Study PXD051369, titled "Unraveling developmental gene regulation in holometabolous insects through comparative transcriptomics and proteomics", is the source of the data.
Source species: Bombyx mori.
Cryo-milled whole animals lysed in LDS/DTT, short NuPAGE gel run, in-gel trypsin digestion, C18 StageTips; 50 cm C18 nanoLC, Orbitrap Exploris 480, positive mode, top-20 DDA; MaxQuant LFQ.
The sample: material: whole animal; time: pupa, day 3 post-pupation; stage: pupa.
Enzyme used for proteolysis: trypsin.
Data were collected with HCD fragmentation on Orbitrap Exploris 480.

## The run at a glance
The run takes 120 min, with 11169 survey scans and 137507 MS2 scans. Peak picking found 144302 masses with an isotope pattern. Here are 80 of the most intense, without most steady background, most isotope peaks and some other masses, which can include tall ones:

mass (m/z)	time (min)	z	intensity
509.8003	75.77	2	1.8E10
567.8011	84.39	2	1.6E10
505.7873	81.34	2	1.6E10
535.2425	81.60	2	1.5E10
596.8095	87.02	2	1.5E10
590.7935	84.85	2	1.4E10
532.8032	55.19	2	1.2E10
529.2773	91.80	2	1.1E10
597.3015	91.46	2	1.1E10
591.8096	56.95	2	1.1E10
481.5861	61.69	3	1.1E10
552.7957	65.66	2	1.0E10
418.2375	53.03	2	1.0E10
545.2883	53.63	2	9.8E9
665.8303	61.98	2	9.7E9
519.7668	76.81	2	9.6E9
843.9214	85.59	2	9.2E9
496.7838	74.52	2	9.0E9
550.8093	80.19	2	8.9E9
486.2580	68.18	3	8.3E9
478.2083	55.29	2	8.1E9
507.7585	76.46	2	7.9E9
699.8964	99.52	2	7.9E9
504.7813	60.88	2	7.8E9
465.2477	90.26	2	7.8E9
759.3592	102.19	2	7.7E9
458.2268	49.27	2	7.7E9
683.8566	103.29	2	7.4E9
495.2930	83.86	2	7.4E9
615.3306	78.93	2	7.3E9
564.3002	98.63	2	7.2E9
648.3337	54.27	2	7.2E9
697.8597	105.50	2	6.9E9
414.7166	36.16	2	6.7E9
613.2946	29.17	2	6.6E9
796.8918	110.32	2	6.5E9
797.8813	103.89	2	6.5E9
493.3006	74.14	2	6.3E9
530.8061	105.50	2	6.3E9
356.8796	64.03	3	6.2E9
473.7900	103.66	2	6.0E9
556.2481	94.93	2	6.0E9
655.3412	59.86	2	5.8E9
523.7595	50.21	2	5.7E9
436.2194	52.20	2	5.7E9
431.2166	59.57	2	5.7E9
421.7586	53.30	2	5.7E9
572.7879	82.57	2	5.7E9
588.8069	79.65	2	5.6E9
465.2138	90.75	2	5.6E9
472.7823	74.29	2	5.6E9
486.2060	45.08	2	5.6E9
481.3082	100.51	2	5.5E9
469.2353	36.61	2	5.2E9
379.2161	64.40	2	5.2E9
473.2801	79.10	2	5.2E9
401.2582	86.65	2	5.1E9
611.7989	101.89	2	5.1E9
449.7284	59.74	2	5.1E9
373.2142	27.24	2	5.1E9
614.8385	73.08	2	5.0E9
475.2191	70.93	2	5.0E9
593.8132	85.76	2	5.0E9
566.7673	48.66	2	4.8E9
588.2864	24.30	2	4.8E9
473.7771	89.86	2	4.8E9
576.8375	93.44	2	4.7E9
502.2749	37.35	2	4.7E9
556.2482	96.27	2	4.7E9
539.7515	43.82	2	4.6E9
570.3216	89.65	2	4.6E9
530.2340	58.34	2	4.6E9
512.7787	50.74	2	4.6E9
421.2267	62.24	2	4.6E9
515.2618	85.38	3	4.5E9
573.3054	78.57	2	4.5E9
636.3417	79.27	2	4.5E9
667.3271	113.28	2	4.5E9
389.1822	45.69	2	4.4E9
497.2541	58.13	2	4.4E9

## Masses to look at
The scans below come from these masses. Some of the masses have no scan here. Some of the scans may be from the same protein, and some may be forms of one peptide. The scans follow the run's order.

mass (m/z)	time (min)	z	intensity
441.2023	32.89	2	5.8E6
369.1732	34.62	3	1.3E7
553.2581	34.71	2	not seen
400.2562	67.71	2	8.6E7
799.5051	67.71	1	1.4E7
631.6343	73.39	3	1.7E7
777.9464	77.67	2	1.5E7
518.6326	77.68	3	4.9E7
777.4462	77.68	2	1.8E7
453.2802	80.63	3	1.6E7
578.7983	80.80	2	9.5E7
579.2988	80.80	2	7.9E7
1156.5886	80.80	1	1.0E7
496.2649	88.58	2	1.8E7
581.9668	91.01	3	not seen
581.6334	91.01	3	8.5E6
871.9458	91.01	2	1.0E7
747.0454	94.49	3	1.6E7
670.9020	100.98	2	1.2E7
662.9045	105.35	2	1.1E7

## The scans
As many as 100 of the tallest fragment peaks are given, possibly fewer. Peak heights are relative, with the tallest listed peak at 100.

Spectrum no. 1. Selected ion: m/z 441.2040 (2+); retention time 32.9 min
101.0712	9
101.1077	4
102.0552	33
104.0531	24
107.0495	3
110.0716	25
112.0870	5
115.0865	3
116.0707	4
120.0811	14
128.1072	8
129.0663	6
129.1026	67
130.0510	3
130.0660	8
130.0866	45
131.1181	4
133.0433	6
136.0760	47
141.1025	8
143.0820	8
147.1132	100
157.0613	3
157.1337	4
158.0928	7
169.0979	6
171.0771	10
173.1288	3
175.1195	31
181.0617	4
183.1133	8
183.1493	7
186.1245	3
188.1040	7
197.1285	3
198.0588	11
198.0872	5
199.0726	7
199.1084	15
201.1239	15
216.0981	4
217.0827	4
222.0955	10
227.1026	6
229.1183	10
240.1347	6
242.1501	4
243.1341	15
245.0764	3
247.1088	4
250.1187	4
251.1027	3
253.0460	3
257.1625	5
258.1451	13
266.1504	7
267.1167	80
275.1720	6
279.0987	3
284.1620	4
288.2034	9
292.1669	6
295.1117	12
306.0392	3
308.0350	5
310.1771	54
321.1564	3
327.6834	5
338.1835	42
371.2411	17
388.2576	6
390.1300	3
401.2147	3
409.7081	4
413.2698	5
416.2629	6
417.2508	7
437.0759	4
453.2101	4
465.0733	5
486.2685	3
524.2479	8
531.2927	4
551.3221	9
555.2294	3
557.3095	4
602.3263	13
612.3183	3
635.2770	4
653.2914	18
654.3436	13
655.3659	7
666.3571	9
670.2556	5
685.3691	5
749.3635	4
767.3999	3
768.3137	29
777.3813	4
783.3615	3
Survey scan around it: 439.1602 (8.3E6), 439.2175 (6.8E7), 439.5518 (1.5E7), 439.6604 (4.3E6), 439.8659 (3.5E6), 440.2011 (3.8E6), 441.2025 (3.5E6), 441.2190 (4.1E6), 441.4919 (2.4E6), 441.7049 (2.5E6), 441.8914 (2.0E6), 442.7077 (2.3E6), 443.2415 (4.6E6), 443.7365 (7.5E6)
Marked peaks: {"y1": 175.1195, "y2": 338.1835, "y3": 453.2101, "y4": 524.2479, "y5": 653.2914, "y6": 768.3137, "b2": 229.1183, "y1-17": 158.0928, "y2-17": 321.1564, "y5-18": 635.2770, "a2": 201.1239, "Imm-E": 102.0552, "Imm-R-17": 112.0870, "Imm-Y": 136.0760}
Assignment: LDEADYR 0.99

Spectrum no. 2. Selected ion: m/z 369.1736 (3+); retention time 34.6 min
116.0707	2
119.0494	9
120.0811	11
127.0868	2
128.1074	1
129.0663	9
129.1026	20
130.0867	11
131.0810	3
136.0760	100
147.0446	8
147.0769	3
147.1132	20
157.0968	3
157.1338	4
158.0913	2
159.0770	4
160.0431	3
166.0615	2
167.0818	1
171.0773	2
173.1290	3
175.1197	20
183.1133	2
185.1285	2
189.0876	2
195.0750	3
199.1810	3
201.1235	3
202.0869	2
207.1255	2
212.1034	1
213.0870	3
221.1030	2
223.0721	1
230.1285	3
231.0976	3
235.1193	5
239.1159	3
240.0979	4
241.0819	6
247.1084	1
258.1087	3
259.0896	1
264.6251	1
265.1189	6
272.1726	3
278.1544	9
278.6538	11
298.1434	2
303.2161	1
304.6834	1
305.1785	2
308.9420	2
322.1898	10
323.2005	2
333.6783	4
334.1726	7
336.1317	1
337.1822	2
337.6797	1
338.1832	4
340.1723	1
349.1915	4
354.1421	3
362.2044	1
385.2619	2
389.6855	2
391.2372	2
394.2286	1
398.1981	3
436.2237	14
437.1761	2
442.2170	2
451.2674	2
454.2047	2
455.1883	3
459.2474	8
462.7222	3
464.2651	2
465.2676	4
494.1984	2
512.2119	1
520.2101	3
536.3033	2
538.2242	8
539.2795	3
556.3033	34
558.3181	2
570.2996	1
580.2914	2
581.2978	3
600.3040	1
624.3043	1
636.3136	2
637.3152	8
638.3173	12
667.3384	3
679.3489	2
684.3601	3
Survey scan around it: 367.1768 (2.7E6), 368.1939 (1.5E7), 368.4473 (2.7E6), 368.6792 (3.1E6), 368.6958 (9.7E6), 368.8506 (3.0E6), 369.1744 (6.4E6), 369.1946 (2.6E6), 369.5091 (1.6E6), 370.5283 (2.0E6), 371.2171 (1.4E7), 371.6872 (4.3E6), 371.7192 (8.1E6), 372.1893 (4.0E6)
Marked peaks: {"y1": 175.1197, "y2": 322.1898, "y3": 459.2474, "y3^2+": 230.1285, "y4": 556.3033, "y4^2+": 278.6538, "y5": 684.3601, "y1-17": 158.0913, "y3-17": 442.2170, "y4-17": 539.2795, "y5-17": 667.3384, "y5-17^2+": 334.1726, "y6-18^2+": 398.1981, "y7-18^2+": 462.7222, "a2": 265.1189, "int. PH-28": 207.1255, "int. PH": 235.1193, "int. EQ-18": 240.0979, "int. EQ": 258.1087, "Imm-F": 120.0811, "Imm-Y": 136.0760}
Assignment: YEEQPHFR 0.99

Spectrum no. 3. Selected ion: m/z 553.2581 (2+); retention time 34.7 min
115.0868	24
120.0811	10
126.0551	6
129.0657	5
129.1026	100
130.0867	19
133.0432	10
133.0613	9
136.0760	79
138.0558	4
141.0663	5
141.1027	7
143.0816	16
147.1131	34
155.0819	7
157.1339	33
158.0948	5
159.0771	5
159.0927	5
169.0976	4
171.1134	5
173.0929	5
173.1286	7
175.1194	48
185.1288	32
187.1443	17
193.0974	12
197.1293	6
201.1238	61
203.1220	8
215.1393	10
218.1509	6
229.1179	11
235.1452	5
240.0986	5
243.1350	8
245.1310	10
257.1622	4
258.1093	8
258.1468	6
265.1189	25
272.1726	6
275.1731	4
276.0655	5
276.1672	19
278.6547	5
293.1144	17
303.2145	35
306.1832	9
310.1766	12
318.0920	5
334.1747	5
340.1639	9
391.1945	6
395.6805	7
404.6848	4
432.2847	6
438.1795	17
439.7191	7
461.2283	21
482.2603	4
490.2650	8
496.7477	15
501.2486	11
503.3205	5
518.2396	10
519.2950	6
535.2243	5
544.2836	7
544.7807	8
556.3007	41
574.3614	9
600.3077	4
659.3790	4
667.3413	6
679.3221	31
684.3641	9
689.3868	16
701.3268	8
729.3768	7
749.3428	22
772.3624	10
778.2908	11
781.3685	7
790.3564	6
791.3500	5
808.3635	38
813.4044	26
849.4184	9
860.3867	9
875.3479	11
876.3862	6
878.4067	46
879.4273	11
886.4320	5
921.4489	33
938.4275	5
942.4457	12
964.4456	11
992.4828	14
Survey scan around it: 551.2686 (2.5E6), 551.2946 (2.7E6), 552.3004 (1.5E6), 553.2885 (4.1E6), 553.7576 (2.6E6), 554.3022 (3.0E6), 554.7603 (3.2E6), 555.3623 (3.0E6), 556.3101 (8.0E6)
The same neutral mass as scan 2, at another charge and at about the same time. The peaks in common include that scan's y1, y4, y4^2+ and y5.
Marked peaks: {"y1": 175.1194, "y4": 556.3007, "y4^2+": 278.6547, "y5": 684.3641, "y6": 813.4044, "y7": 942.4457, "b2": 293.1144, "y1-17": 158.0948, "a2": 265.1189, "Imm-F": 120.0811, "Imm-Y": 136.0760}
Assignment: YEEQPHFR 0.99

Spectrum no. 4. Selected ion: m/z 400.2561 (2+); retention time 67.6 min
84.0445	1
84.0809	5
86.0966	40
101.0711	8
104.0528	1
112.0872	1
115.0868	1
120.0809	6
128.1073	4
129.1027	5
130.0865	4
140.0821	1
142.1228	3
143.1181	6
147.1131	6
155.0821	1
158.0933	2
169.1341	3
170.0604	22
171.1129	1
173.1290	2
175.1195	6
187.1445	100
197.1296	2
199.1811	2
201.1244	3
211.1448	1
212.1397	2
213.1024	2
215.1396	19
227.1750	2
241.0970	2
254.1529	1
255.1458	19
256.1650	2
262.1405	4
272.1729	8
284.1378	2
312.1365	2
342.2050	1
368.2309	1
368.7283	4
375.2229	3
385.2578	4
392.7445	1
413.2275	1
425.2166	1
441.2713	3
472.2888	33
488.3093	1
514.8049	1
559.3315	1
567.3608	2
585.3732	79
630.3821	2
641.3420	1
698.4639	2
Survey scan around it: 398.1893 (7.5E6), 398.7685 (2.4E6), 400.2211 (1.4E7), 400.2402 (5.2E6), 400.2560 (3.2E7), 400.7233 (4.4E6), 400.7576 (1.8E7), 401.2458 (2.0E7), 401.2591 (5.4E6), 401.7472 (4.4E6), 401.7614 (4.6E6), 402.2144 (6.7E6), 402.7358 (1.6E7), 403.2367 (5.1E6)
Marked peaks: {"y1": 175.1195, "y2": 272.1729, "y3": 385.2578, "y4": 472.2888, "y5": 585.3732, "y6": 698.4639, "b2": 215.1396, "y1-17": 158.0933, "y2-17": 255.1458, "y3-17": 368.2309, "y5-18": 567.3608, "b2-18": 197.1296, "a2": 187.1445, "int. IS-28": 173.1290, "int. II-28": 199.1811, "int. IS": 201.1244, "int. IP": 211.1448, "int. II": 227.1750, "Imm-L/I": 86.0966, "Imm-R-17": 112.0872}
Assignment: TIISIPR 0.95

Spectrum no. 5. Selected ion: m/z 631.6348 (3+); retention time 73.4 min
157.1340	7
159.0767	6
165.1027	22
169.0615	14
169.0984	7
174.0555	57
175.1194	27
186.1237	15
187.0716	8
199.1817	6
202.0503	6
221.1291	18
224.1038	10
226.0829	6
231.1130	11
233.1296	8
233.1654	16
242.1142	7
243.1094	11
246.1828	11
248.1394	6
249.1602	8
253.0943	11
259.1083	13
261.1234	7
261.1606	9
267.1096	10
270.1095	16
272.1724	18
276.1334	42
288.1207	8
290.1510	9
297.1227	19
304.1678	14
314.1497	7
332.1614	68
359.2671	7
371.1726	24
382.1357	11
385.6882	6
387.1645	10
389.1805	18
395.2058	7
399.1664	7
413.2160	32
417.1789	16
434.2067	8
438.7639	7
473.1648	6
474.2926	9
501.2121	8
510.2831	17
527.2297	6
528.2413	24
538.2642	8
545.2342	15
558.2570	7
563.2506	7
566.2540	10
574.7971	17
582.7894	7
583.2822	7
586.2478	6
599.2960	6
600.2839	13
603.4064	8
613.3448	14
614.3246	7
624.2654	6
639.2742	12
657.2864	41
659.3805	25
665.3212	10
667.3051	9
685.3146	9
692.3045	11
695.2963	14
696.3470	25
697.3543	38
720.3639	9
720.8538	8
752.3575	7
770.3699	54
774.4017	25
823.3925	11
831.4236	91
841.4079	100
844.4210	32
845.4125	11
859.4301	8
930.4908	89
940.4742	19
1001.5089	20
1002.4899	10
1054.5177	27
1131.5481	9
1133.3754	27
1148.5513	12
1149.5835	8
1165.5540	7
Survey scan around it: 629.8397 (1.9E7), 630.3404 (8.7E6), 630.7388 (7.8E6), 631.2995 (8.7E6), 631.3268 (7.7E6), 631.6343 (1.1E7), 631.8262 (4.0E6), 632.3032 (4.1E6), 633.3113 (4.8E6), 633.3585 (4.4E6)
Marked peaks: {"y3": 413.2160, "y4": 528.2413, "y5": 657.2864, "y6": 770.3699, "y6^2+": 385.6882, "y7": 841.4079, "y8": 940.4742, "y9": 1054.5177, "y11^2+": 665.3212, "b2": 187.0716, "b3": 288.1207, "b5": 563.2506, "y3-18": 395.2058, "y5-18": 639.2742, "y6-18": 752.3575, "y7-18": 823.3925, "y10-17": 1165.5540, "y10-18^2+": 582.7894, "y10-17^2+": 583.2822, "b2-18": 169.0615, "b3-18": 270.1095, "b4-18": 417.1789, "b5-18": 545.2342, "b6-18": 692.3045, "a2": 159.0767, "int. EDH": 382.1357, "int. GTFQ": 434.2067}
Assignment: EGTFQFQNVALEDHEK with an M+1 precursor 0.99

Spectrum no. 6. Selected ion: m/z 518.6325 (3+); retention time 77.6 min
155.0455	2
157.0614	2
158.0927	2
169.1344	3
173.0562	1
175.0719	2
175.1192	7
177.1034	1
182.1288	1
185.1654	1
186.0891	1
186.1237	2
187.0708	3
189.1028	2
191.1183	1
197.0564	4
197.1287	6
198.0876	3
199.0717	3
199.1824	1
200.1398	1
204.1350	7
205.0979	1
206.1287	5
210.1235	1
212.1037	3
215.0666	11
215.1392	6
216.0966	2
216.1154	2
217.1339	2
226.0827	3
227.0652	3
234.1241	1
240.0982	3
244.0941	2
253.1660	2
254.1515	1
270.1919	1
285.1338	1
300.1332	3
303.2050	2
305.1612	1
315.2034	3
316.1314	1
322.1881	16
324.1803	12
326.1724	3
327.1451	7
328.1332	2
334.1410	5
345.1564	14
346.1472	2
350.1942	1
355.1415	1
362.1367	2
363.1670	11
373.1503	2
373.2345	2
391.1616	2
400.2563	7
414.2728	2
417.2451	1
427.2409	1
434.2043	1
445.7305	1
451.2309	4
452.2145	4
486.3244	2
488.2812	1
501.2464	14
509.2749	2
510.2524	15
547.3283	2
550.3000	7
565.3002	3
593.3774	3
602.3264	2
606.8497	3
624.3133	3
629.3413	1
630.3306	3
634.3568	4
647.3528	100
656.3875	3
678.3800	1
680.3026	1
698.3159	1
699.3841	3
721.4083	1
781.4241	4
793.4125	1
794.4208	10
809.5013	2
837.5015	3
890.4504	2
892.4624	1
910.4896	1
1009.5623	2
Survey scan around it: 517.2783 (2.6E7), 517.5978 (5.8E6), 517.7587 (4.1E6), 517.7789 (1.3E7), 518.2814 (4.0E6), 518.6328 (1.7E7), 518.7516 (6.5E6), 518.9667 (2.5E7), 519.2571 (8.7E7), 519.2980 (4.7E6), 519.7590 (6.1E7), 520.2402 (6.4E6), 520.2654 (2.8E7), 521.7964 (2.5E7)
Marked peaks: {"y2": 204.1350, "y3": 303.2050, "y4": 417.2451, "y5": 488.2812, "y6": 602.3264, "y7": 699.3841, "y7^2+": 350.1942, "y10^2+": 550.3000, "y11^2+": 606.8497, "y12^2+": 656.3875, "y2-18": 186.1237, "b5-18": 593.3774, "b7-18": 837.5015, "a2": 215.1392}
Assignment: ELVLRPFPNANVGK 0.90

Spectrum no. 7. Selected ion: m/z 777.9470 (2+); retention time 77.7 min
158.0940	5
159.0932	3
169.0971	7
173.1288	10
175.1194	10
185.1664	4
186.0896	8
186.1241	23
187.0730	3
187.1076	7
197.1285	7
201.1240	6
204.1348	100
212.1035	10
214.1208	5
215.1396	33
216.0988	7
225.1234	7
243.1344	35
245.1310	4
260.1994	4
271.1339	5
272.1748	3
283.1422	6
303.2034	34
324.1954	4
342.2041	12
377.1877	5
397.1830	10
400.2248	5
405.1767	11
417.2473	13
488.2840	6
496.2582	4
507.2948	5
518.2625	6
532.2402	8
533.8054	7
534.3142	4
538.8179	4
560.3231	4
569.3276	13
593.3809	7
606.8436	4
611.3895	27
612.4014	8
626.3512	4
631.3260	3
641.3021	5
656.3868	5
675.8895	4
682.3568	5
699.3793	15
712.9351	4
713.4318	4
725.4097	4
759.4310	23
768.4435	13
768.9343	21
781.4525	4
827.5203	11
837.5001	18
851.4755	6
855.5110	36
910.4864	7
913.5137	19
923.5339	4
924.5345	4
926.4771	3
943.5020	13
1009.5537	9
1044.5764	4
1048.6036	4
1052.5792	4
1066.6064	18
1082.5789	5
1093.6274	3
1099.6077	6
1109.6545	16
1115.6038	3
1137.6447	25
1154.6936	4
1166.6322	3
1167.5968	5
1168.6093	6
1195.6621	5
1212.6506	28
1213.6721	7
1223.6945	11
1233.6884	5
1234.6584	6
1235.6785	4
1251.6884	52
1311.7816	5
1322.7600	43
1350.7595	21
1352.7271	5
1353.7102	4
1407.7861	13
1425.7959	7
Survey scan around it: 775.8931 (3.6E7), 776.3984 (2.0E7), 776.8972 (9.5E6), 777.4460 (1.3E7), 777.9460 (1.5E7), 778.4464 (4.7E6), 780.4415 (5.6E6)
Marked peaks: {"y2": 204.1348, "y3": 303.2034, "y4": 417.2473, "y5": 488.2840, "y7": 699.3793, "y9": 943.5020, "y10": 1099.6077, "y11^2+": 606.8436, "y12^2+": 656.3868, "b2": 243.1344, "b3": 342.2041, "b5": 611.3895, "b7": 855.5110, "b9": 1066.6064, "b9^2+": 533.8054, "b10": 1137.6447, "b10^2+": 569.3276, "b11": 1251.6884, "b11^2+": 626.3512, "b12": 1350.7595, "b12^2+": 675.8895, "b13": 1407.7861, "y2-18": 186.1241, "y2-17": 187.1076, "y4-17": 400.2248, "y7-17": 682.3568, "y9-17": 926.4771, "y10-17": 1082.5789, "y11-17": 1195.6621, "b2-18": 225.1234, "b3-18": 324.1954, "b5-18": 593.3809, "b7-18": 837.5001, "b9-18": 1048.6036, "b10-18^2+": 560.3231, "b11-18": 1233.6884, "b11-17": 1234.6584, "a2": 215.1396, "a7": 827.5203, "a10": 1109.6545, "a11": 1223.6945, "a12": 1322.7600, "precursor-18^2+": 768.4435, "precursor-17^2+": 768.9343, "int. NA-28": 158.0940, "int. NA": 186.0896, "int. PN": 212.1035, "int. NV": 214.1208, "int. PF": 245.1310, "int. PNA": 283.1422, "int. PNAN": 397.1830, "int. PFPNAN": 641.3021}
Assignment: ELVLRPFPNANVGK with an M+1 precursor 0.99

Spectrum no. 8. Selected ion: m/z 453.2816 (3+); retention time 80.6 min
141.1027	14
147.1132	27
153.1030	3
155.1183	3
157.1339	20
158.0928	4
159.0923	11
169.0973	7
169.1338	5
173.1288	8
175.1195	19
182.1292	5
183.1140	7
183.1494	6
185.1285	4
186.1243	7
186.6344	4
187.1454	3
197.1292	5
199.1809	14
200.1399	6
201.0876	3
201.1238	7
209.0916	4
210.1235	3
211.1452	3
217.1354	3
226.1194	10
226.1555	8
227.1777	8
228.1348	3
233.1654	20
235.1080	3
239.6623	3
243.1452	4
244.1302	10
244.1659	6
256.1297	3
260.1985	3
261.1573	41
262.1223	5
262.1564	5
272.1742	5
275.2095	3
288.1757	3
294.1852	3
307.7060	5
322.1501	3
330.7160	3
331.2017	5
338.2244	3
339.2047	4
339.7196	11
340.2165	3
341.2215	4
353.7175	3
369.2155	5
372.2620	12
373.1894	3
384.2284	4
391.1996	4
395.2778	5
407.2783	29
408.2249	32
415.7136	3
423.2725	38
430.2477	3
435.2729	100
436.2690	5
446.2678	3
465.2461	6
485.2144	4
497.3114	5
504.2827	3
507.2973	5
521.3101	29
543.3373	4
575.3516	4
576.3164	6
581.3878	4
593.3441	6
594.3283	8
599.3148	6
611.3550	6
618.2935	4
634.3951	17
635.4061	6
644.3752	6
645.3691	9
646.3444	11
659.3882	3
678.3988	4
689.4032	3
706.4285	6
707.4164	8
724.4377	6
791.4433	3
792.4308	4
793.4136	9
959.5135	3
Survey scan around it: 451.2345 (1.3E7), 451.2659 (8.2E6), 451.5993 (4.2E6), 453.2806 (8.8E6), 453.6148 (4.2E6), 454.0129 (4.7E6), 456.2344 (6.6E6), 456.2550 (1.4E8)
Marked peaks: {"y1": 147.1132, "y2": 261.1573, "y3": 408.2249, "y4": 521.3101, "y5": 634.3951, "b2": 228.1348, "b6": 611.3550, "b7": 724.4377, "y2-18": 243.1452, "y2-17": 244.1302, "y3-17": 391.1996, "y4-17": 504.2827, "b2-18": 210.1235, "b3-17": 339.2047, "b4-18": 435.2729, "b5-17": 507.2973, "b6-18": 593.3441, "b6-17": 594.3283, "b7-18": 706.4285, "b7-17": 707.4164, "b7-18^2+": 353.7175, "a2": 200.1399, "int. PAS": 256.1297, "int. PASL": 369.2155, "int. KPAS": 384.2284}
Assignment: QVKPASLLLFNK 0.90

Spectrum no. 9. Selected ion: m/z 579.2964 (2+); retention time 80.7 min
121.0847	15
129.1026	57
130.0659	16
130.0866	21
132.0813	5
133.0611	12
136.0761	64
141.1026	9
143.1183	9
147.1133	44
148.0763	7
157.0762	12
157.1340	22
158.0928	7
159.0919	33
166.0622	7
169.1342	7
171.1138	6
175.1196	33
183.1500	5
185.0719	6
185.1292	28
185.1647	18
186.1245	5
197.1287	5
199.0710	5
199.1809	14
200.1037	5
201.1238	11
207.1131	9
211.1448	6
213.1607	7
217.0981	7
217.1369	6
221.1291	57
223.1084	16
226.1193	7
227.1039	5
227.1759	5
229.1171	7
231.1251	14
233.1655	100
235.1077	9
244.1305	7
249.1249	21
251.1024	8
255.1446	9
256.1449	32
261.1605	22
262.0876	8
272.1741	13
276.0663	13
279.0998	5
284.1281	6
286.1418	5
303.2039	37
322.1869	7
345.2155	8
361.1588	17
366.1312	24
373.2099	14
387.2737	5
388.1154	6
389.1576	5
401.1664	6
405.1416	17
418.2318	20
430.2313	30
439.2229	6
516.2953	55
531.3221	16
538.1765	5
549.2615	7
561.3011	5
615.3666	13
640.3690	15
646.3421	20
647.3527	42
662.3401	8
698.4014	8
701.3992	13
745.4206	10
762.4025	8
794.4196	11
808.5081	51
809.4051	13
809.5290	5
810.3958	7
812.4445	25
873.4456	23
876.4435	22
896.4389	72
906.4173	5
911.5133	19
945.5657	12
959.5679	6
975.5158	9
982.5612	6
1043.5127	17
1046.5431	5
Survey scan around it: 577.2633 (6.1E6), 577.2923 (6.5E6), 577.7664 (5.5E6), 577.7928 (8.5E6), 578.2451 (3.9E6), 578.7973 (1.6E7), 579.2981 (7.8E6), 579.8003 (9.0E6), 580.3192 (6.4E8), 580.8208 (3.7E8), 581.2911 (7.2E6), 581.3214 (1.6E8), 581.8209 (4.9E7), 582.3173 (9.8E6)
Marked peaks: {"y1": 147.1133, "y3": 303.2039, "y4": 418.2318, "y6": 646.3421, "y7": 809.4051, "y8": 896.4389, "y9": 1043.5127, "b2": 261.1605, "y1-18": 129.1026, "y1-17": 130.0866, "a2": 233.1655, "int. IDG": 286.1418, "int. SYD": 366.1312, "int. DIDG": 401.1664, "Imm-Y": 136.0761}
Assignment: LFSYDIDGVK with an M+1 precursor 0.90

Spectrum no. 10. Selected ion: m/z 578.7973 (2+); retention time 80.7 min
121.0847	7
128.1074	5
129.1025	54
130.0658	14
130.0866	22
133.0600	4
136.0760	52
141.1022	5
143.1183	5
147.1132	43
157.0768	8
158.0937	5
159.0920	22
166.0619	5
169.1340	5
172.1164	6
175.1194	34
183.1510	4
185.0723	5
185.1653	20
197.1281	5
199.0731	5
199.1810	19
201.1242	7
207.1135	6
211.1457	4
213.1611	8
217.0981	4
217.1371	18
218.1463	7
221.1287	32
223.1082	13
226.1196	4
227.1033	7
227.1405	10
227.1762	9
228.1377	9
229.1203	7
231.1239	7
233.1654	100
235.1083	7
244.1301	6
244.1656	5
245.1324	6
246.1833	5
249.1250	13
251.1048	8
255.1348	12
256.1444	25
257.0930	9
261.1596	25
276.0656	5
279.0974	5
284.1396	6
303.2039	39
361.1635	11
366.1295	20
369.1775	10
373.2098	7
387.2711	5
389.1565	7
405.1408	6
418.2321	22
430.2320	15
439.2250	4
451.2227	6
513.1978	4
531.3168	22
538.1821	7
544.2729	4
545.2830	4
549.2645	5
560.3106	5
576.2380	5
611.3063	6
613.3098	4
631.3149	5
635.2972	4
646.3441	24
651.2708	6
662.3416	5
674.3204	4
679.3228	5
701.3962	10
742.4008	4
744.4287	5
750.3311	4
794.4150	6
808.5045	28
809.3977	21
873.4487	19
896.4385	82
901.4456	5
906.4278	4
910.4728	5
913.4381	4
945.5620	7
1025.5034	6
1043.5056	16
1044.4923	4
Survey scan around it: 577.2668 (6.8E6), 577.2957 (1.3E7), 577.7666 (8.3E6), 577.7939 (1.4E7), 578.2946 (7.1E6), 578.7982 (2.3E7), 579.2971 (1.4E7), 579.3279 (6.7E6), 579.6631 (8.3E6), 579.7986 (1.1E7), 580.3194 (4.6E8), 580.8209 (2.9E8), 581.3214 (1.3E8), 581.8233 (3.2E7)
Marked peaks: {"y1": 147.1132, "y2": 246.1833, "y3": 303.2039, "y4": 418.2321, "y5": 531.3168, "y6": 646.3441, "y7": 809.3977, "y8": 896.4385, "y9": 1043.5056, "b2": 261.1596, "y1-18": 129.1025, "y1-17": 130.0866, "y9-18": 1025.5034, "a2": 233.1654, "int. SYD": 366.1295, "int. FSYD": 513.1978, "Imm-Y": 136.0760}
Assignment: LFSYDIDGVK 0.99

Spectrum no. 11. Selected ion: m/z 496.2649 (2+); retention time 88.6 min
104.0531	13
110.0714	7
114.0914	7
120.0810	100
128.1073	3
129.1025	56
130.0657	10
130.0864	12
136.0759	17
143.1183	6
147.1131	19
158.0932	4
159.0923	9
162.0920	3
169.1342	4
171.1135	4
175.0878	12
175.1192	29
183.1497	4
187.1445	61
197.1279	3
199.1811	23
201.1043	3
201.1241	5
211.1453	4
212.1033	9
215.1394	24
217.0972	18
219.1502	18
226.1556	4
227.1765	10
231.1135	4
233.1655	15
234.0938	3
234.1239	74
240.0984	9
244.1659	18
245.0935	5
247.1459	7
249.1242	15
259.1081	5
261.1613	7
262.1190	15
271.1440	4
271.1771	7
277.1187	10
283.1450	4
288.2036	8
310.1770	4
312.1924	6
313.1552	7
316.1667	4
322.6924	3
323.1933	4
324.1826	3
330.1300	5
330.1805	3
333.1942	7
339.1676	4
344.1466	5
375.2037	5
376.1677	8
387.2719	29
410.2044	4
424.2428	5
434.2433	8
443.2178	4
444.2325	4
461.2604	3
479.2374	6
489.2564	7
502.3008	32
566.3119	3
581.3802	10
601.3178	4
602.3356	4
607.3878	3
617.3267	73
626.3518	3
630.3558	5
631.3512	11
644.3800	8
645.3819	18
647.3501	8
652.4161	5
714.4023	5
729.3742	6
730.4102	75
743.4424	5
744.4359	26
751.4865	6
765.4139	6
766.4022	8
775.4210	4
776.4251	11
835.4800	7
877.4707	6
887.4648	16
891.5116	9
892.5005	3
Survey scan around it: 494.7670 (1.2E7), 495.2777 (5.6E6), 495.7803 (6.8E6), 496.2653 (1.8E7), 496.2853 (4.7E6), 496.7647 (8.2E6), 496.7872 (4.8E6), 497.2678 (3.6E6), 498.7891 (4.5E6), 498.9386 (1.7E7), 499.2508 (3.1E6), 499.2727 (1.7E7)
Marked peaks: {"y1": 175.1192, "y2": 288.2036, "y3": 387.2719, "y4": 502.3008, "y5": 617.3267, "y6": 730.4102, "y7": 877.4707, "b2": 262.1190, "b3": 375.2037, "y1-17": 158.0932, "y2-17": 271.1771, "b2-17": 245.0935, "a2": 234.1239, "int. DDV": 330.1300, "int. IDD": 344.1466, "int. IDDV": 443.2178, "Imm-F": 120.0810}
Assignment: NFIDDVIR 0.99

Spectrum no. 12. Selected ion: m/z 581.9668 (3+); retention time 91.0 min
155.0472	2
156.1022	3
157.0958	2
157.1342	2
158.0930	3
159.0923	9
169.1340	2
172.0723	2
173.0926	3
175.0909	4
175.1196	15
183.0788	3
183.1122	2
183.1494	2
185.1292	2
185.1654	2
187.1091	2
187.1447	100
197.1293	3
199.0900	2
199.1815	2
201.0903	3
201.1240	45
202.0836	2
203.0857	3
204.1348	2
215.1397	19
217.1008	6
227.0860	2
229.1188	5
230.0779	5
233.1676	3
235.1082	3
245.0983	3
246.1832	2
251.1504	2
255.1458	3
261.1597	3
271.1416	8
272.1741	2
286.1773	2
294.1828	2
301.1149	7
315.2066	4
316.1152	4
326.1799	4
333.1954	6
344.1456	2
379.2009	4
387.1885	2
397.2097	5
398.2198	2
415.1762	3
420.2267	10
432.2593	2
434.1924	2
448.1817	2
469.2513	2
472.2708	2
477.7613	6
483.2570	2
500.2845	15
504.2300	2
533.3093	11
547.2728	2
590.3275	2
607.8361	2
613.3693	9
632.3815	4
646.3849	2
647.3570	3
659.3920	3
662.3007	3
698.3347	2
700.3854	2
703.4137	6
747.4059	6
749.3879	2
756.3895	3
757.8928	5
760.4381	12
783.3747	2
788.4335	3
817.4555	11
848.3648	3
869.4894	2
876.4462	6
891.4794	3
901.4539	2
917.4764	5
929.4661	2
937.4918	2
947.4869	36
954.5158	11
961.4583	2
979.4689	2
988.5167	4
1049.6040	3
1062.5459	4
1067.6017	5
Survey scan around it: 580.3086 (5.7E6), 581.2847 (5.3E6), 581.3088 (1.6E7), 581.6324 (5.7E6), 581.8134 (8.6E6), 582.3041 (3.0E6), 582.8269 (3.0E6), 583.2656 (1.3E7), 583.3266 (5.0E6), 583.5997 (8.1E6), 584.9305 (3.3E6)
Marked peaks: {"y1": 175.1196, "y4": 432.2593, "y5": 533.3093, "y6": 646.3849, "y7": 703.4137, "y8": 817.4555, "y9": 954.5158, "y9^2+": 477.7613, "y10": 1067.6017, "y11^2+": 607.8361, "y13^2+": 700.3854, "y14^2+": 757.8928, "b2": 229.1188, "b3": 344.1456, "y1-17": 158.0930, "y9-17": 937.4918, "y9-17^2+": 469.2513, "a2": 201.1240, "int. DNA": 301.1149, "int. FLH": 398.2198, "int. DNAF": 448.1817}
Assignment: DIDNAFLHNGITSGLR with an M+1 precursor 0.99

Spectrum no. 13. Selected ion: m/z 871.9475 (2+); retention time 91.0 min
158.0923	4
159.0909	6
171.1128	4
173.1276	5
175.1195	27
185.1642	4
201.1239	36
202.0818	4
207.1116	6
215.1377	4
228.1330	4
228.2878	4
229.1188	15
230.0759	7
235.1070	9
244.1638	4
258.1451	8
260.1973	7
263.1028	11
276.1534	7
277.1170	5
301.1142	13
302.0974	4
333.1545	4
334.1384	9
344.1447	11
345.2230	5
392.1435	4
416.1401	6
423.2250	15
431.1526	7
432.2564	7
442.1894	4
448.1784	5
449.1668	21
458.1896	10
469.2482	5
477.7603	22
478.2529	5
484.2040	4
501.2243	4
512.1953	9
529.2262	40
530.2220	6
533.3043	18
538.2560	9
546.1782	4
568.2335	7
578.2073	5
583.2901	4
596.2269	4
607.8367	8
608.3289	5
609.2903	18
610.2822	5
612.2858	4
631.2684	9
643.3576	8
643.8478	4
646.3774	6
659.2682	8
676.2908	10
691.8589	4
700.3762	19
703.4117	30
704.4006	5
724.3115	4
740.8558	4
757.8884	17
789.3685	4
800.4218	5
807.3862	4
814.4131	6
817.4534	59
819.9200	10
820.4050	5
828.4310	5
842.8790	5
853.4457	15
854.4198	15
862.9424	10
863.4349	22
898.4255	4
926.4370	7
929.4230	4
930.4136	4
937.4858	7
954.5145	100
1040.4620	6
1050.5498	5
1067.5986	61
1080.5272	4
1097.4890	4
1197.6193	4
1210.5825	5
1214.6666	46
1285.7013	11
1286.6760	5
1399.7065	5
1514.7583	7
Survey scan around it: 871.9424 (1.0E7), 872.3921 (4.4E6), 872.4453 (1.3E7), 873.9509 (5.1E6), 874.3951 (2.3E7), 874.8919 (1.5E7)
Marked peaks: {"y1": 175.1195, "y3": 345.2230, "y4": 432.2564, "y5": 533.3043, "y7": 703.4117, "y8": 817.4534, "y9": 954.5145, "y9^2+": 477.7603, "y10": 1067.5986, "y11": 1214.6666, "y11^2+": 607.8367, "y12": 1285.7013, "y12^2+": 643.3576, "y13^2+": 700.3762, "y14": 1514.7583, "y14^2+": 757.8884, "b2": 229.1188, "b3": 344.1447, "b4": 458.1896, "b5": 529.2262, "b6": 676.2908, "b7": 789.3685, "b8": 926.4370, "b10": 1097.4890, "b11": 1210.5825, "y1-17": 158.0923, "y8-17": 800.4218, "y9-17": 937.4858, "y9-17^2+": 469.2482, "y11-17": 1197.6193, "y13-17^2+": 691.8589, "b5-17": 512.1953, "b6-17": 659.2682, "a2": 201.1239, "precursor-18^2+": 862.9424, "precursor-17^2+": 863.4349, "int. GI": 171.1128, "int. DN-28": 202.0818, "int. IT": 215.1377, "int. DN": 230.0759, "int. SGL": 258.1451, "int. DNA": 301.1142, "int. NAF": 333.1545}
Assignment: DIDNAFLHNGITSGLR 0.99

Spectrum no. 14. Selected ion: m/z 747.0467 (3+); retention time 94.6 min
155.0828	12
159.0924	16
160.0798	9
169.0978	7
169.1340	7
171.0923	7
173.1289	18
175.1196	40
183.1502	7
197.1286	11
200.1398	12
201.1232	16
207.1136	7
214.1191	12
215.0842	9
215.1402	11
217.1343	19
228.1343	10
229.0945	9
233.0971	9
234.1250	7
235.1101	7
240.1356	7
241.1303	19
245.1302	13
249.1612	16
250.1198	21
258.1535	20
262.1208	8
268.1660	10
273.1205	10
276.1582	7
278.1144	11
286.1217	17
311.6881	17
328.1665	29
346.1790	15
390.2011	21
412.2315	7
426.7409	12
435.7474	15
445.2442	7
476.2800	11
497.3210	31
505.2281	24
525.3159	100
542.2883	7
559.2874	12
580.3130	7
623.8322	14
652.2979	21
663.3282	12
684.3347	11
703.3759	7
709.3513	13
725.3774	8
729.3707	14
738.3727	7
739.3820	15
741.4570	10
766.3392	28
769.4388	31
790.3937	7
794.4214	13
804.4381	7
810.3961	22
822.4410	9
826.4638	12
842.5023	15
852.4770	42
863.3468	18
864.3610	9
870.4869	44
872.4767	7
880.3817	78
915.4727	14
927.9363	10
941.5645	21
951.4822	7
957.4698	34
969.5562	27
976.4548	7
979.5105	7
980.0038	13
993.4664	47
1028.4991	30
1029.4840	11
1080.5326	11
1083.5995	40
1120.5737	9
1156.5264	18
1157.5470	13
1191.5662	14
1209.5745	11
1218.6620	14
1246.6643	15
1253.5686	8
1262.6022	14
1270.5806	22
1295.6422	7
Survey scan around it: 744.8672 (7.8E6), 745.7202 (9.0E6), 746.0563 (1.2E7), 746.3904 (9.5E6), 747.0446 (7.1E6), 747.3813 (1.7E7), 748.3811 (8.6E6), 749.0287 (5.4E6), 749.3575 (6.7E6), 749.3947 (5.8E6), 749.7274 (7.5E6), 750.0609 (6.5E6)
Marked peaks: {"y2": 276.1582, "y3": 390.2011, "y4": 505.2281, "y5": 652.2979, "y6": 766.3392, "y7": 880.3817, "y8": 993.4664, "y9": 1156.5264, "y10": 1270.5806, "b4": 412.2315, "b5": 525.3159, "b6^2+": 311.6881, "b7": 769.4388, "b8": 870.4869, "b8^2+": 435.7474, "b9": 969.5562, "b10": 1083.5995, "b11": 1246.6643, "b11^2+": 623.8322, "b14^2+": 794.4214, "b2-17": 241.1303, "b8-18": 852.4770, "b8-18^2+": 426.7409, "b9-18^2+": 476.2800, "a5": 497.3210, "a9": 941.5645, "a11": 1218.6620, "int. PG": 155.0828, "int. TV-28": 173.1289, "int. IN-28": 200.1398, "int. TV": 201.1232, "int. VN": 214.1191, "int. PF-28": 217.1343, "int. IN": 228.1343, "int. NN": 229.0945, "int. NF-28": 234.1250, "int. PF": 245.1302, "int. NY-28": 250.1198, "int. NF": 262.1208, "int. PGI": 268.1660, "int. NY": 278.1144, "int. PFT-18": 328.1665, "int. PFT": 346.1790, "int. PFTV": 445.2442, "int. PFTVN": 559.2874}
Assignment: TRPGIPFTVNYINNFDNEK 0.99

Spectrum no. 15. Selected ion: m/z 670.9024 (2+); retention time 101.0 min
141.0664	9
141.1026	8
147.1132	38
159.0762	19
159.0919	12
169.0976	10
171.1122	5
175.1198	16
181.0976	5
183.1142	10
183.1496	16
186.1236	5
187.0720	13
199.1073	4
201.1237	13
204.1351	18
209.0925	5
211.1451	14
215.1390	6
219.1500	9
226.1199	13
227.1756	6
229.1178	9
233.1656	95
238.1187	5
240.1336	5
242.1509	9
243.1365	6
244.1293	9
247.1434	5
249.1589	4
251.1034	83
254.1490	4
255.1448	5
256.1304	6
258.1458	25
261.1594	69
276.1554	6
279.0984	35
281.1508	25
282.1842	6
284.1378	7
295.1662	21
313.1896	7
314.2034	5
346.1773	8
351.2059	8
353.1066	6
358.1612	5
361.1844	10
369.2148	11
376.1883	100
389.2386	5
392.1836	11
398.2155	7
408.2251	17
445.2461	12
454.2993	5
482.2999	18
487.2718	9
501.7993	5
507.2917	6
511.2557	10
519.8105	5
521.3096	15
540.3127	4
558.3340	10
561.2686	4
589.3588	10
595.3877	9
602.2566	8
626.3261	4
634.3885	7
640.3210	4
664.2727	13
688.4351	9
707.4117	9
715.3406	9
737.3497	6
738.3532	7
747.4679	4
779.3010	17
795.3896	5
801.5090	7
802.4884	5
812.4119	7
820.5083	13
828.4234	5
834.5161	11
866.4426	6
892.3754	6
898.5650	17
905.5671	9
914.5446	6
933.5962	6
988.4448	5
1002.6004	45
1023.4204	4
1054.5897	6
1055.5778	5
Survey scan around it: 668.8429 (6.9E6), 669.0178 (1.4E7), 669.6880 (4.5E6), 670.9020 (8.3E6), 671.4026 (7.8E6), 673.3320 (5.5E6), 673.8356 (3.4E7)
Compared with scan 8, the neutral mass is about 17.03 Da lighter. The peaks in common include scan 8's y1, y2, y3, y4 and y5. Shifted by that mass: scan 8's b7 to 707.4117.
Marked peaks: {"y1": 147.1132, "y2": 261.1594, "y3": 408.2251, "y4": 521.3096, "y5": 634.3885, "y6": 747.4679, "y7": 834.5161, "y9": 1002.6004, "y9^2+": 501.7993, "b5": 507.2917, "b7": 707.4117, "b8": 820.5083, "y2-17": 244.1293, "b8-18": 802.4884, "a2": 183.1142, "int. PAS-18": 238.1187, "int. PAS": 256.1304, "int. PASL": 369.2148, "int. PASLL": 482.2999}
Assignment: [Gln->pyro-Glu]-QVKPASLLLFNK 0.99

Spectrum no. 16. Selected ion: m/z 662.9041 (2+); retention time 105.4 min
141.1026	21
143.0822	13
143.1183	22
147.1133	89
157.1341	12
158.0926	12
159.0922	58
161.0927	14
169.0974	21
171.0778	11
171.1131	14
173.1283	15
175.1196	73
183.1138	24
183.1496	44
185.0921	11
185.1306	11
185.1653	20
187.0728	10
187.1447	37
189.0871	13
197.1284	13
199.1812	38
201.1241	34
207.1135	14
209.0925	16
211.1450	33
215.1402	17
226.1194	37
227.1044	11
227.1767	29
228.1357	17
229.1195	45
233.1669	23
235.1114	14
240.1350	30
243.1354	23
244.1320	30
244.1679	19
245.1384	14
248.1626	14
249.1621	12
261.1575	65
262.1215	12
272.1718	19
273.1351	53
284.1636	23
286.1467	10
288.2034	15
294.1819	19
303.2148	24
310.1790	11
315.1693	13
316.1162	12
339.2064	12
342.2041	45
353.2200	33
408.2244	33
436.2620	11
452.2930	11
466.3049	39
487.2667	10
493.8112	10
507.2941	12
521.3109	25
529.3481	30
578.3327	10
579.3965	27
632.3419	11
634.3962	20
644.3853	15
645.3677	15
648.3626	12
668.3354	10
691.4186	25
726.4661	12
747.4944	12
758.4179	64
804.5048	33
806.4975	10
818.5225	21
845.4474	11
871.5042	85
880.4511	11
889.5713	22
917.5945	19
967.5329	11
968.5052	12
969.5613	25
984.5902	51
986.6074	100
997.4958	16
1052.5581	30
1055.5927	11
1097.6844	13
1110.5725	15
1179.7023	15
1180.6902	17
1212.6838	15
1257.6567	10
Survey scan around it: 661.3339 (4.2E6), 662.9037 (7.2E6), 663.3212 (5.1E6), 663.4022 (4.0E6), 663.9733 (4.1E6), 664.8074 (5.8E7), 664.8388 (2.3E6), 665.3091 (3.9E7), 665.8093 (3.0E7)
Marked peaks: {"y1": 147.1133, "y2": 261.1575, "y3": 408.2244, "y4": 521.3109, "y5": 634.3962, "y6": 747.4944, "y7": 818.5225, "y8": 889.5713, "y9": 986.6074, "y9^2+": 493.8112, "b3": 339.2064, "b4": 436.2620, "b5": 507.2941, "b6": 578.3327, "b7": 691.4186, "b8": 804.5048, "b9": 917.5945, "y2-17": 244.1320, "y9-17": 969.5613, "y10-17": 1097.6844, "a2": 183.1138, "int. PAA": 240.1350, "int. PAAL": 353.2200, "int. PAALL": 466.3049}
Assignment: [Gln->pyro-Glu]-QVKPAALLLFNK 0.99

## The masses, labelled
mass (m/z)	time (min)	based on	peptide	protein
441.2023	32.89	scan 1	LDEADYR	a variant or close relative of Uncharacterized protein (A0A8R2R5E5)
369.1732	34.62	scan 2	YEEQPHFR	a variant or close relative of Uncharacterized protein (A0A8R2R5E5)
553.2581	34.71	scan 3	YEEQPHFR	a variant or close relative of Uncharacterized protein (A0A8R2R5E5)
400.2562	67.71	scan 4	TIISIPR	Uncharacterized protein (A0A8R2R5E5)
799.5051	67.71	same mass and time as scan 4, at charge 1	TIISIPR	Uncharacterized protein (A0A8R2R5E5)
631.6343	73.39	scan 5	EGTFQFQNVALEDHEK with an M+1 precursor	Uncharacterized protein (A0A8R2R5E5)
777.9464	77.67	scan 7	ELVLRPFPNANVGK with an M+1 precursor	Uncharacterized protein (A0A8R2R5E5)
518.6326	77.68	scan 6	ELVLRPFPNANVGK	Uncharacterized protein (A0A8R2R5E5)
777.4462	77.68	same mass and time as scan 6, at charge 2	ELVLRPFPNANVGK	Uncharacterized protein (A0A8R2R5E5)
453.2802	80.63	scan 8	QVKPASLLLFNK	Uncharacterized protein (A0A8R2R5E5)
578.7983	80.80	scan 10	LFSYDIDGVK	Uncharacterized protein (A0A8R2R5E5)
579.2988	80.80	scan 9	LFSYDIDGVK with an M+1 precursor	Uncharacterized protein (A0A8R2R5E5)
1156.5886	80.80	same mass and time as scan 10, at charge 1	LFSYDIDGVK	Uncharacterized protein (A0A8R2R5E5)
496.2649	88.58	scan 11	NFIDDVIR	Uncharacterized protein (A0A8R2R5E5)
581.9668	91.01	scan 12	DIDNAFLHNGITSGLR with an M+1 precursor	Uncharacterized protein (A0A8R2R5E5)
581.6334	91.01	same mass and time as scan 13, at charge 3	DIDNAFLHNGITSGLR	Uncharacterized protein (A0A8R2R5E5)
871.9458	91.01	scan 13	DIDNAFLHNGITSGLR	Uncharacterized protein (A0A8R2R5E5)
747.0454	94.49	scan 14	TRPGIPFTVNYINNFDNEK	Uncharacterized protein (A0A8R2R5E5)
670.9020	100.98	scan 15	[Gln->pyro-Glu]-QVKPASLLLFNK	Uncharacterized protein (A0A8R2R5E5)
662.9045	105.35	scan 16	[Gln->pyro-Glu]-QVKPAALLLFNK	a variant or close relative of Uncharacterized protein (A0A8R2R5E5)

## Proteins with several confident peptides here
- Scans 1, 2, 3, 4, 5, 6, 7, 8, 9, 10, 11, 12, 13, 14, 15 and 16: 11 peptides of Uncharacterized protein (693004, A0A8R2R5E5) or of its close relatives.